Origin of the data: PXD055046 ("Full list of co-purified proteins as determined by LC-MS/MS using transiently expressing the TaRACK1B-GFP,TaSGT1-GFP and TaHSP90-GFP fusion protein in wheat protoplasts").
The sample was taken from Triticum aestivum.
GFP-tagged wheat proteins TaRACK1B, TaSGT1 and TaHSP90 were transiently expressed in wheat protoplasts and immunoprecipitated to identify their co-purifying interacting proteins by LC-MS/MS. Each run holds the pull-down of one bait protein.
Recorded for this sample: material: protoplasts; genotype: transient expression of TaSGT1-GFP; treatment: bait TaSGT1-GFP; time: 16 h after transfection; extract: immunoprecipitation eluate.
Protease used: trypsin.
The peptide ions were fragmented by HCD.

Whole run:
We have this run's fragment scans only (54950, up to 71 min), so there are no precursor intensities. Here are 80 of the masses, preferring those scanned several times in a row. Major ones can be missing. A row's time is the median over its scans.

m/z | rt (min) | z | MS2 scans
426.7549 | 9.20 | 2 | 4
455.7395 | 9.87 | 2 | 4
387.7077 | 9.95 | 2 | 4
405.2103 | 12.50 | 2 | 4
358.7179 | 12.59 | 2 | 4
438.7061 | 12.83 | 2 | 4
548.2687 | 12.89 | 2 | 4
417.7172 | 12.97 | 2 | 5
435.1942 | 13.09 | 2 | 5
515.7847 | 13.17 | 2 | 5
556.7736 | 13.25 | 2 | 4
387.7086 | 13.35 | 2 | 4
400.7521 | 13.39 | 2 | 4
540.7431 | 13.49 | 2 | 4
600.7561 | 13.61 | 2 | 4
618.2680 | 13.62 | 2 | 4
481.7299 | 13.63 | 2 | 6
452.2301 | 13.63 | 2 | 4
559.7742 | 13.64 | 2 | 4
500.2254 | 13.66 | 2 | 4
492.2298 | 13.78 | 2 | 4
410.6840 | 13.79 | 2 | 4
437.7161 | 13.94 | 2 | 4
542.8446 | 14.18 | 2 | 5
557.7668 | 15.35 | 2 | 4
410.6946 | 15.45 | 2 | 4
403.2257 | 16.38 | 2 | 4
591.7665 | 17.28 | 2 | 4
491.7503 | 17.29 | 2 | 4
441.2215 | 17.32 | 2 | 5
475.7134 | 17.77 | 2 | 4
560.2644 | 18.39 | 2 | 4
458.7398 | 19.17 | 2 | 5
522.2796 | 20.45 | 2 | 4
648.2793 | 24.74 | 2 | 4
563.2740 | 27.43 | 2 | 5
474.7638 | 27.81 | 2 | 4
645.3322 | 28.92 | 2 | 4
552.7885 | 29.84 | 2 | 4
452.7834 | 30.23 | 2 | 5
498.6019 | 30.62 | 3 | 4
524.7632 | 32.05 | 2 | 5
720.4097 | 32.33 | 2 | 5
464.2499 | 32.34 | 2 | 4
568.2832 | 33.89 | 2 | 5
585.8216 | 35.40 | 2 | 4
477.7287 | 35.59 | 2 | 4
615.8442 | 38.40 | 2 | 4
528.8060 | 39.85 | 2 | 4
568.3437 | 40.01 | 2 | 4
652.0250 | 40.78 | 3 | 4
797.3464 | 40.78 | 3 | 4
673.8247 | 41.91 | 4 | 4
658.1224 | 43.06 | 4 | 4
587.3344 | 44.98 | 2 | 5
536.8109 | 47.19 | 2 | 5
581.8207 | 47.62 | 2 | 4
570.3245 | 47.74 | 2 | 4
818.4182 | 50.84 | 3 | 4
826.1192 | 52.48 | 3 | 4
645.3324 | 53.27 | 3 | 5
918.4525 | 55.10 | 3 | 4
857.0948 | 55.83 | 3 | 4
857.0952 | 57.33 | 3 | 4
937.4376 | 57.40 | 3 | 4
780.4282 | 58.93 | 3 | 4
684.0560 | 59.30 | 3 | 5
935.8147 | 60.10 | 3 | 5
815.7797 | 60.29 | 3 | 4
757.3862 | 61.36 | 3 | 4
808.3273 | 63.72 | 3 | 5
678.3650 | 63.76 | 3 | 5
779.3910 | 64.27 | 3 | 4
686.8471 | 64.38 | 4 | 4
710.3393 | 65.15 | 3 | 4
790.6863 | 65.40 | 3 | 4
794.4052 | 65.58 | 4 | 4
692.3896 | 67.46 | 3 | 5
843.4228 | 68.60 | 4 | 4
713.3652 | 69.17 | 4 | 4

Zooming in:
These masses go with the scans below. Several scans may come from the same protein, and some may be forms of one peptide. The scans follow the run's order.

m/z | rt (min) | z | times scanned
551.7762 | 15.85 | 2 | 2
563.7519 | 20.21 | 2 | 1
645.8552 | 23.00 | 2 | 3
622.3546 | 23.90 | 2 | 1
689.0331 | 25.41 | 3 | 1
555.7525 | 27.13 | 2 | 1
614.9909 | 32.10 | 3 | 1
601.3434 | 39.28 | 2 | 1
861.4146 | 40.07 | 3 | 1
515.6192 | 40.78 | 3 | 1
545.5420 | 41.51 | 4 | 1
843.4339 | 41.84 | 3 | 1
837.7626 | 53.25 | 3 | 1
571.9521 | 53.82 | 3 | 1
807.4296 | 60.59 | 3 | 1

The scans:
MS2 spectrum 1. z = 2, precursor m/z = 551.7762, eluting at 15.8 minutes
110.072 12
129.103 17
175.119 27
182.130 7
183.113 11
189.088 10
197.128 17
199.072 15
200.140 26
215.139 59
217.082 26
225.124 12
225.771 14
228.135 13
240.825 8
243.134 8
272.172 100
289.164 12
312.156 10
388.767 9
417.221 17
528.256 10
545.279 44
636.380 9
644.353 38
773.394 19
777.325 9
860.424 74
Sequence: ELSEVQQNR
Est. probability: 0.99
Protein: Pyrophosphate--fructose 6-phosphate 1-phosphotransferase subunit alpha (LOC123145278, A0A3B6QJC3)
Marked peaks:
175.119 → y1
189.088 → int SE-CO
199.072 → int SE-H2O
200.140 → int VQ-CO
215.139 → a2
217.082 → int SE
225.124 → b2-H2O
228.135 → int VQ
243.134 → b2
289.164 → y2
312.156 → b3-H2O
417.221 → y3
528.256 → y4-NH3
545.279 → y4
644.353 → y5
773.394 → y6
860.424 → y7

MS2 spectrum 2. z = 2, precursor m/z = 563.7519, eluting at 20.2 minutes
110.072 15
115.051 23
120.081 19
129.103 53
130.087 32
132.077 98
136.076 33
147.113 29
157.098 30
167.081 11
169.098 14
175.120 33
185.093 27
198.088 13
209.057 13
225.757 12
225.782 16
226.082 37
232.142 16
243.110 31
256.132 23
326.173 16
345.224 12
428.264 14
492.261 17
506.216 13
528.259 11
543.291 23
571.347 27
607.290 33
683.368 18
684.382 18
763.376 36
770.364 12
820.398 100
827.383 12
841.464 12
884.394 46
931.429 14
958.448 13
Sequence: NQGGYDM[+15.9949]LGR
Est. probability: 0.99
Protein: Pyrophosphate--fructose 6-phosphate 1-phosphotransferase subunit alpha (LOC123145278, A0A3B6QJC3)
Marked peaks:
136.076 → imm. Y
175.120 → y1
226.082 → b2-NH3
232.142 → y2
243.110 → b2
345.224 → y3
428.264 → y4-CH4SO
492.261 → y4
543.291 → y5-CH4SO
607.290 → y5
763.376 → y7-CH4SO
770.364 → y6
820.398 → y8-CH4SO
827.383 → y7
884.394 → y8

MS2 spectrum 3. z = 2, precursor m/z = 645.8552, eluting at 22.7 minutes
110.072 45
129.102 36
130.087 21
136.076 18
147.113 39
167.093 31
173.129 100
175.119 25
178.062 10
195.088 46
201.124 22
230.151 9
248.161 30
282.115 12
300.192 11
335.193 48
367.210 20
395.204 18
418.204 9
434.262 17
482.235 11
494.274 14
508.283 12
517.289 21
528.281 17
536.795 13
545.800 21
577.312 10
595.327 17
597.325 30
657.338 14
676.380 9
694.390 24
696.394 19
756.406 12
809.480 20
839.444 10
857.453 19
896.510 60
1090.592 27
Sequence: TVGHSLVYVSTK
Est. probability: 0.99
Protein: a variant or close relative of Dipeptidylpeptidase IV N-terminal domain-containing protein (CFC21_055728, A0A9R1KAC4)
Marked peaks:
110.072 → imm. H
129.102 → y1-H2O
130.087 → y1-NH3
136.076 → imm. Y
147.113 → y1
167.093 → int GH-CO
173.129 → a2
195.088 → int GH
201.124 → b2
230.151 → a3
248.161 → y2
300.192 → int SLV
335.193 → y3
367.210 → a4
395.204 → b4
434.262 → y4
482.235 → b5
508.283 → y9-H2O++
517.289 → y9++
536.795 → y10-H2O++
545.800 → y10++
577.312 → b6-H2O
597.325 → y5
676.380 → b7-H2O
694.390 → b7
696.394 → y6
809.480 → y7
839.444 → b8-H2O
857.453 → b8
896.510 → y8
1090.592 → y10

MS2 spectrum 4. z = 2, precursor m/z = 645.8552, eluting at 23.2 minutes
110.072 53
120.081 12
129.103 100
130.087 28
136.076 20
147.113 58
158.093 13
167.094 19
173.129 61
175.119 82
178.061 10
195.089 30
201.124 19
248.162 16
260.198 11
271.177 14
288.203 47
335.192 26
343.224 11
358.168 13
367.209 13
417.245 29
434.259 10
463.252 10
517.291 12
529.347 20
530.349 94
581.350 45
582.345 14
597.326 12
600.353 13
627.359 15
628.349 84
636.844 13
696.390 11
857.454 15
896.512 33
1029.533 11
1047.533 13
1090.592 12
Same precursor as scan 3. The peaks in common include that scan's y2, y3, y4, y5, y6, y8, y9++ and y10.
Sequence: TVGHSLVYVSTK
Est. probability: 0.99
Protein: a variant or close relative of Dipeptidylpeptidase IV N-terminal domain-containing protein (CFC21_055728, A0A9R1KAC4)
Marked peaks:
110.072 → imm. H
129.103 → y1-H2O
130.087 → y1-NH3
136.076 → imm. Y
147.113 → y1
173.129 → a2
201.124 → b2
248.162 → y2
335.192 → y3
434.259 → y4
517.291 → y9++
597.326 → y5
696.390 → y6
857.454 → b8
896.512 → y8
1090.592 → y10

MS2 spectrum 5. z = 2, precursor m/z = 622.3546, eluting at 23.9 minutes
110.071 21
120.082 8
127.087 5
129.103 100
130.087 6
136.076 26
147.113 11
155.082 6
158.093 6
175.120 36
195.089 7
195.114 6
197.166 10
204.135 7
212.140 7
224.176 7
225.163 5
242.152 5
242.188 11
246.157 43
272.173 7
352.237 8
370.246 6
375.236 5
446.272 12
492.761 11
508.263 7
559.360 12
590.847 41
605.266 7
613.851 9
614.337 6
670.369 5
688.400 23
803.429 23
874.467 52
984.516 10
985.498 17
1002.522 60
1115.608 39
Sequence: KLQADELATVR
Est. probability: 0.99
Protein: PDZ domain-containing protein (LOC123183187, A0A3B6A1A2)
Marked peaks:
158.093 → y1-NH3
175.120 → y1
224.176 → b2-H2O
225.163 → b2-NH3
242.152 → int LQ
242.188 → b2
352.237 → b3-H2O
370.246 → b3
375.236 → y3
446.272 → y4
492.761 → y9-H2O++
559.360 → y5
688.400 → y6
803.429 → y7
874.467 → y8
984.516 → y9-H2O
985.498 → y9-NH3
1002.522 → y9
1115.608 → y10

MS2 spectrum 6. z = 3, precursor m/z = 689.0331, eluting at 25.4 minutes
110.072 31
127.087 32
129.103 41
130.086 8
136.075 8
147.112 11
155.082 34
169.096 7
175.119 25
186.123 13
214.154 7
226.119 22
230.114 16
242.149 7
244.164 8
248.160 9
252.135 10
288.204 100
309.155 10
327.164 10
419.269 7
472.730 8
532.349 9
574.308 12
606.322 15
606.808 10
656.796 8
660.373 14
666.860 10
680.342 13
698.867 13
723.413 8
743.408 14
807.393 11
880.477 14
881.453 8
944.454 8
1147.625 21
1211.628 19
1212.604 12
Sequence: GPATTQIGKPAVHM[+15.9949]ASVDLR
Est. probability: 0.99
Protein: Pyrophosphate--fructose 6-phosphate 1-phosphotransferase subunit alpha (LOC123145278, A0A3B6QJC3)
Marked peaks:
110.072 → imm. H
127.087 → a2
155.082 → b2
169.096 → int PA
175.119 → y1
186.123 → int GK
214.154 → int QI-CO
226.119 → b3
230.114 → int TQ
242.149 → int QI
288.204 → y2
309.155 → b4-H2O
327.164 → b4
472.730 → y8++
606.322 → y11++
660.373 → y6
698.867 → y13++
743.408 → y7-CH4SO
807.393 → y7
944.454 → y8
1147.625 → y11-CH4SO
1211.628 → y11

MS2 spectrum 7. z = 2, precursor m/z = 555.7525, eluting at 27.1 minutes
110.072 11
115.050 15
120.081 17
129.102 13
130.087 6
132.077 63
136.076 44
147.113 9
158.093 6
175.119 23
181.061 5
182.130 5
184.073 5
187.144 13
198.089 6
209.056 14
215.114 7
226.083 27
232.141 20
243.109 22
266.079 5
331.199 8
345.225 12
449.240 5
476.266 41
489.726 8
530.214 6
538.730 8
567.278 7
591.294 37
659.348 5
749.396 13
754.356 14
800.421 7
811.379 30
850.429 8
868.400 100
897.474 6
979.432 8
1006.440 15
Against scan 2, the neutral mass is about 16.00 Da lighter. Shared peaks include scan 2's b2, y1, y2 and y3. Moved by the same mass: that scan's y4 to 476.266, y5 to 591.294, y6 to 754.356, y7 to 811.379, y8 to 868.400.
Sequence: NQGGYDMLGR
Est. probability: 0.99
Protein: Pyrophosphate--fructose 6-phosphate 1-phosphotransferase subunit alpha (LOC123145278, A0A3B6QJC3)
Marked peaks:
115.050 → int GG
136.076 → imm. Y
158.093 → y1-NH3
175.119 → y1
215.114 → a2
226.083 → b2-NH3
232.141 → y2
243.109 → b2
345.225 → y3
476.266 → y4
489.726 → y9-H2O++
591.294 → y5
754.356 → y6
811.379 → y7
868.400 → y8
979.432 → y9-NH3

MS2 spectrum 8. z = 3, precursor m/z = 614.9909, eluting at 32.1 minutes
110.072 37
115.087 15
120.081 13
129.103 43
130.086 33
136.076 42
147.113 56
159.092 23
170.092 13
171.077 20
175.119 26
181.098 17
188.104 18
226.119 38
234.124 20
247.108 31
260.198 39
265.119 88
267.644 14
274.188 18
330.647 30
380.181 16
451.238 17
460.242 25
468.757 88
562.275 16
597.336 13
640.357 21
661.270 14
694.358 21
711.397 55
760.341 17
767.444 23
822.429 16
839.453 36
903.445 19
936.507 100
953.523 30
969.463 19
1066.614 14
Sequence: QSPGGHNVIWGLHEAIK
Est. probability: 0.90
Protein: Pyrophosphate--fructose 6-phosphate 1-phosphotransferase subunit alpha (LOC123145278, A0A3B6QJC3)
Marked peaks:
110.072 → imm. H
129.103 → y1-H2O
130.086 → y1-NH3
147.113 → y1
159.092 → imm. W
188.104 → a2
260.198 → y2
330.647 → b7-H2O++
380.181 → b8-H2O++
468.757 → y8-NH3++
562.275 → int PGGHNV
597.336 → y5
640.357 → y11++
661.270 → b7-NH3
760.341 → b8-NH3
767.444 → y7
953.523 → y8
1066.614 → y9

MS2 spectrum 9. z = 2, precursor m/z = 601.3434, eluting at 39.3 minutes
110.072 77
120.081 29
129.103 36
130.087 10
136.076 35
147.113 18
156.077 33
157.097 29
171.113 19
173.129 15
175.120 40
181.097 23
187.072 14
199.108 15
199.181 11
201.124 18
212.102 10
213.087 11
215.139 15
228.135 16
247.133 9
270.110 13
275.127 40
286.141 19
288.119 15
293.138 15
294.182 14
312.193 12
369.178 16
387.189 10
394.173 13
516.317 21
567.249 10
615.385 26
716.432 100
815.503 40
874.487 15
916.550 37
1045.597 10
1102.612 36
Sequence: VGETVTVEVLR
Est. probability: 0.99
Protein: PDZ domain-containing protein (LOC123183187, A0A3B6A1A2)
Marked peaks:
129.103 → a2
157.097 → b2
173.129 → int TV-CO
175.120 → y1
187.072 → int GE
201.124 → int TV
270.110 → int GET-H2O
286.141 → b3
288.119 → int GET
369.178 → b4-H2O
387.189 → b4
516.317 → y4
615.385 → y5
716.432 → y6
815.503 → y7
916.550 → y8
1045.597 → y9
1102.612 → y10

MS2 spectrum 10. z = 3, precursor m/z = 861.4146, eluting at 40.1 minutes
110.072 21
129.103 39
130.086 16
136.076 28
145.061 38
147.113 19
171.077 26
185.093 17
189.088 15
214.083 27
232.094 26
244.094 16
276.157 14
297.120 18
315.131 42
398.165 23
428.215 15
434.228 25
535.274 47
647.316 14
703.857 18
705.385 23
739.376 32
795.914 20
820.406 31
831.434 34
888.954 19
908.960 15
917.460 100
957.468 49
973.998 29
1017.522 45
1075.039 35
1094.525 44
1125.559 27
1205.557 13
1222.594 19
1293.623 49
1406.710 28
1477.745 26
Sequence: SGSTTDSLGDALALAQHHDAVTGTEK
Est. probability: 0.99
Protein: Alpha-mannosidase (LOC123123515, A0A3B6N140)
Marked peaks:
110.072 → imm. H
129.103 → y1-H2O
130.086 → y1-NH3
145.061 → b2
147.113 → y1
171.077 → int ST-H2O
189.088 → int ST
214.083 → b3-H2O
232.094 → b3
244.094 → int GDA
276.157 → y2
315.131 → b4-H2O
434.228 → y4
535.274 → y5
647.316 → y12++
703.857 → y13++
705.385 → y7
739.376 → y14++
795.914 → y15++
820.406 → y8
831.434 → y16++
888.954 → y17++
917.460 → y18++
957.468 → y9
973.998 → y19++
1017.522 → y20++
1075.039 → y21++
1094.525 → y10
1125.559 → y22++
1205.557 → y11-NH3
1222.594 → y11
1293.623 → y12
1406.710 → y13
1477.745 → y14

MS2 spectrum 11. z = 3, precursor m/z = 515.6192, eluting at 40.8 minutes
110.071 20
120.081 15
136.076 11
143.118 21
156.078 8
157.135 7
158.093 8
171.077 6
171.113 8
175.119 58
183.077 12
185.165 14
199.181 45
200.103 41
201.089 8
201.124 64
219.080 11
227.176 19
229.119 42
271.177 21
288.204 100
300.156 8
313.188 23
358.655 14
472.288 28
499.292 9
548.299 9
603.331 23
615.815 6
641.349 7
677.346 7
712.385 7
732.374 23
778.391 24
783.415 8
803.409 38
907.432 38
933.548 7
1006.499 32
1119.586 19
Sequence: LLAQLVETEMNKR
Est. probability: 0.99
Protein: Pyrophosphate--fructose 6-phosphate 1-phosphotransferase subunit alpha (LOC123145278, A0A3B6QJC3)
Marked peaks:
158.093 → y1-NH3
175.119 → y1
199.181 → a2
227.176 → b2
313.188 → int LAQ
548.299 → y4
615.815 → y10-NH3++
677.346 → y5
778.391 → y6
907.432 → y7
1006.499 → y8
1119.586 → y9

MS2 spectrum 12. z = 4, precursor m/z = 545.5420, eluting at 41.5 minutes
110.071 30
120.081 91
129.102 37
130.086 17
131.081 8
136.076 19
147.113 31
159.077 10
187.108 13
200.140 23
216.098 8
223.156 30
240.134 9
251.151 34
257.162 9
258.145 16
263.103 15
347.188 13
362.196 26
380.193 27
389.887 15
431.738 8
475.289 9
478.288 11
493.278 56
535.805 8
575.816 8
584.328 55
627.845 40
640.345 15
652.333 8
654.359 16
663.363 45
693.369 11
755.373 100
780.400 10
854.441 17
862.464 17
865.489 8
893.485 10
Sequence: HIEIFDVASPDRPVQISQK
Est. probability: 0.99
Protein: a variant or close relative of Dipeptidylpeptidase IV N-terminal domain-containing protein (CFC21_055728, A0A9R1KAC4)
Marked peaks:
110.071 → imm. H
120.081 → imm. F
129.102 → y1-H2O
130.086 → y1-NH3
131.081 → int AS-CO
147.113 → y1
159.077 → int AS
216.098 → int SQ
223.156 → a2
251.151 → b2
257.162 → y2-H2O
258.145 → y2-NH3
263.103 → int FD
380.193 → b3
389.887 → y10+++
475.289 → y4
478.288 → y8++
493.278 → b4
535.805 → y9++
575.816 → y10-NH3++
584.328 → y10++
627.845 → y11++
640.345 → b5
654.359 → y12-H2O++
663.363 → y12++
693.369 → int PDRPVQ
755.373 → b6
780.400 → b14-NH3++
854.441 → b7

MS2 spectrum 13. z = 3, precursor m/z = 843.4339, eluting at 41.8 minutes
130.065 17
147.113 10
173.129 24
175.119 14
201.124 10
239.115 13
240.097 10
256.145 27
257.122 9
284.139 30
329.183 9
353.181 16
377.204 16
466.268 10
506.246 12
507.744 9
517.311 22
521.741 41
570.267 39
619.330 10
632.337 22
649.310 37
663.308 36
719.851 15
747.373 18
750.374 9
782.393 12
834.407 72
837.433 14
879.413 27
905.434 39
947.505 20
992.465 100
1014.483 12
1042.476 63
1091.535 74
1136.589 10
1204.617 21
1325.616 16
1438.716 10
Sequence: QQLLLRPESDDSAQLSQIETEK
Est. probability: 0.90
Protein: Pyrophosphate--fructose 6-phosphate 1-phosphotransferase subunit alpha (LOC123145278, A0A3B6QJC3)
Marked peaks:
147.113 → y1
239.115 → b2-H2O
240.097 → b2-NH3
257.122 → b2
329.183 → int QLS
353.181 → b3-NH3
377.204 → y3
466.268 → b4-NH3
506.246 → y4
619.330 → y5
782.393 → b14-H2O++
837.433 → prec-H2O+++
947.505 → y8
1136.589 → y20++

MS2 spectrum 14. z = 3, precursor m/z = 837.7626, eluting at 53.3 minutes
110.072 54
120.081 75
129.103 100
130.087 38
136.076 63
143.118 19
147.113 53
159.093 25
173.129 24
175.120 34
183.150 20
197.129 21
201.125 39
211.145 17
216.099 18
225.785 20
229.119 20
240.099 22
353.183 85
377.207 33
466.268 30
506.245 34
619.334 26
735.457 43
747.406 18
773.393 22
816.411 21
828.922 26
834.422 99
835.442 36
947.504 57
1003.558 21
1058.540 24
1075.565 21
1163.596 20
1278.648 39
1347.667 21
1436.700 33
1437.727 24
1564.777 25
Against scan 13, this peptide measures about 17.01 Da lighter. Shared peaks include scan 13's y1, y3, y4, y5 and y8.
Sequence: [-17.0265]-QQLLLRPESDDSAQLSQIETEK
Est. probability: 0.90
Protein: Pyrophosphate--fructose 6-phosphate 1-phosphotransferase subunit alpha (LOC123145278, A0A3B6QJC3)
Marked peaks:
129.103 → y1-H2O
130.087 → y1-NH3
147.113 → y1
173.129 → int LS-CO
201.125 → int LS
216.099 → int SQ
240.099 → b2
353.183 → b3
377.207 → y3
466.268 → b4
506.245 → y4
619.334 → y5
735.457 → b6
816.411 → y7-H2O
834.422 → y7
947.504 → y8
1058.540 → y9-NH3
1075.565 → y9
1163.596 → b10
1278.648 → b11
1347.667 → b12-H2O
1436.700 → b13
1564.777 → b14

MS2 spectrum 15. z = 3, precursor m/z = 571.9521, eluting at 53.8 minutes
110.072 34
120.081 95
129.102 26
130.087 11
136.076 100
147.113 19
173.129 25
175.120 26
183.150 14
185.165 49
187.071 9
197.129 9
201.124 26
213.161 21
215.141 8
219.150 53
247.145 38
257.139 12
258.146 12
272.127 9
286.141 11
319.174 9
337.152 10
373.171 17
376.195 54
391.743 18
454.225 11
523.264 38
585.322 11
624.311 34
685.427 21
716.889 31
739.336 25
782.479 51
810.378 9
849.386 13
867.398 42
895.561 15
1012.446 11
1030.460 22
Sequence: VLSLGDVYGADTFGGSR
Est. probability: 0.99
Protein: a variant or close relative of Dipeptidylpeptidase IV N-terminal domain-containing protein (CFC21_055728, A0A9R1KAC4)
Marked peaks:
120.081 → imm. F
136.076 → imm. Y
173.129 → int LS-CO
175.120 → y1
185.165 → a2
187.071 → int AD
201.124 → int LS
213.161 → b2
258.146 → int SLG
272.127 → int GDV
286.141 → int LGD
319.174 → y3
373.171 → int SLGD
376.195 → y4
523.264 → y5
585.322 → b6
624.311 → y6
739.336 → y7
810.378 → y8
849.386 → y9-H2O
867.398 → y9
1012.446 → y10-H2O
1030.460 → y10

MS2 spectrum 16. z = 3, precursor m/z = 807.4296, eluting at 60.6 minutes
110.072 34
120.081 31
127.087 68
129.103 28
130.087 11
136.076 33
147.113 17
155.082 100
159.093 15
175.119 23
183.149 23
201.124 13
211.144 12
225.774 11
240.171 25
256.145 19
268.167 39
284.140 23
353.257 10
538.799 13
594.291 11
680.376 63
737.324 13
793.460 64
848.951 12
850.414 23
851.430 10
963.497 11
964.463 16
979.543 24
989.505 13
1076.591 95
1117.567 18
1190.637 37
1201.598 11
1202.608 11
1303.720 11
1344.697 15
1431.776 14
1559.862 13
Sequence: GPILDEVHQQINPWIYQITR
Est. probability: 0.99
Protein: Alpha-mannosidase (LOC123123515, A0A3B6N140)
Marked peaks:
110.072 → imm. H
127.087 → a2
136.076 → imm. Y
155.082 → b2
159.093 → imm. W
175.119 → y1
183.149 → int PI-CO
211.144 → int PI
240.171 → a3
256.145 → int PW-CO
268.167 → b3
284.140 → int PW
538.799 → y8++
680.376 → y5
793.460 → y6
848.951 → y13++
979.543 → y7
989.505 → b9
1076.591 → y8
1117.567 → b10
1190.637 → y9
1303.720 → y10
1344.697 → b12
1431.776 → y11

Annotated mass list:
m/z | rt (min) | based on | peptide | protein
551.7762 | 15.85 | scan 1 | ELSEVQQNR | Pyrophosphate--fructose 6-phosphate 1-phosphotransferase subunit alpha (A0A3B6QJC3)
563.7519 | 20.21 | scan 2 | NQGGYDM[+15.9949]LGR | Pyrophosphate--fructose 6-phosphate 1-phosphotransferase subunit alpha (A0A3B6QJC3)
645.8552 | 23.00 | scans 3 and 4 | TVGHSLVYVSTK | a variant or close relative of Dipeptidylpeptidase IV N-terminal domain-containing protein (A0A9R1KAC4)
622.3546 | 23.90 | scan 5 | KLQADELATVR | PDZ domain-containing protein (A0A3B6A1A2)
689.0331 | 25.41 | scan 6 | GPATTQIGKPAVHM[+15.9949]ASVDLR | Pyrophosphate--fructose 6-phosphate 1-phosphotransferase subunit alpha (A0A3B6QJC3)
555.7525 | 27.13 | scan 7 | NQGGYDMLGR | Pyrophosphate--fructose 6-phosphate 1-phosphotransferase subunit alpha (A0A3B6QJC3)
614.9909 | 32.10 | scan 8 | QSPGGHNVIWGLHEAIK | Pyrophosphate--fructose 6-phosphate 1-phosphotransferase subunit alpha (A0A3B6QJC3)
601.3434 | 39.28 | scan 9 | VGETVTVEVLR | PDZ domain-containing protein (A0A3B6A1A2)
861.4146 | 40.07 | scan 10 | SGSTTDSLGDALALAQHHDAVTGTEK | Alpha-mannosidase (A0A3B6N140)
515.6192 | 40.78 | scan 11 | LLAQLVETEMNKR | Pyrophosphate--fructose 6-phosphate 1-phosphotransferase subunit alpha (A0A3B6QJC3)
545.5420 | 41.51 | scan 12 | HIEIFDVASPDRPVQISQK | a variant or close relative of Dipeptidylpeptidase IV N-terminal domain-containing protein (A0A9R1KAC4)
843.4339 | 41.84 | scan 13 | QQLLLRPESDDSAQLSQIETEK | Pyrophosphate--fructose 6-phosphate 1-phosphotransferase subunit alpha (A0A3B6QJC3)
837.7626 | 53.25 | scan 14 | [-17.0265]-QQLLLRPESDDSAQLSQIETEK | Pyrophosphate--fructose 6-phosphate 1-phosphotransferase subunit alpha (A0A3B6QJC3)
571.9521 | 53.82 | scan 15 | VLSLGDVYGADTFGGSR | a variant or close relative of Dipeptidylpeptidase IV N-terminal domain-containing protein (A0A9R1KAC4)
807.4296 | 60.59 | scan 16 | GPILDEVHQQINPWIYQITR | Alpha-mannosidase (A0A3B6N140)

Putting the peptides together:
- Scans 1, 2, 6, 7, 8, 11, 13 and 14: 6 peptides of Pyrophosphate--fructose 6-phosphate 1-phosphotransferase subunit alpha (LOC123145278, A0A3B6QJC3). These scans cover residues 10-18, 97-113, 149-158, 376-410 and 496-515 of its 616 residues.
- Scans 3, 4, 12 and 15: 3 peptides of Dipeptidylpeptidase IV N-terminal domain-containing protein (CFC21_055728, A0A9R1KAC4) or of its close relatives.
- Scans 5 and 9: 2 peptides of PDZ domain-containing protein (LOC123183187, A0A3B6A1A2). These scans cover residues 103-113 and 401-411 of its 429 residues.
- Scans 10 and 16: 2 peptides of Alpha-mannosidase (LOC123123515, A0A3B6N140). These scans cover residues 400-425 and 682-701 of its 1025 residues.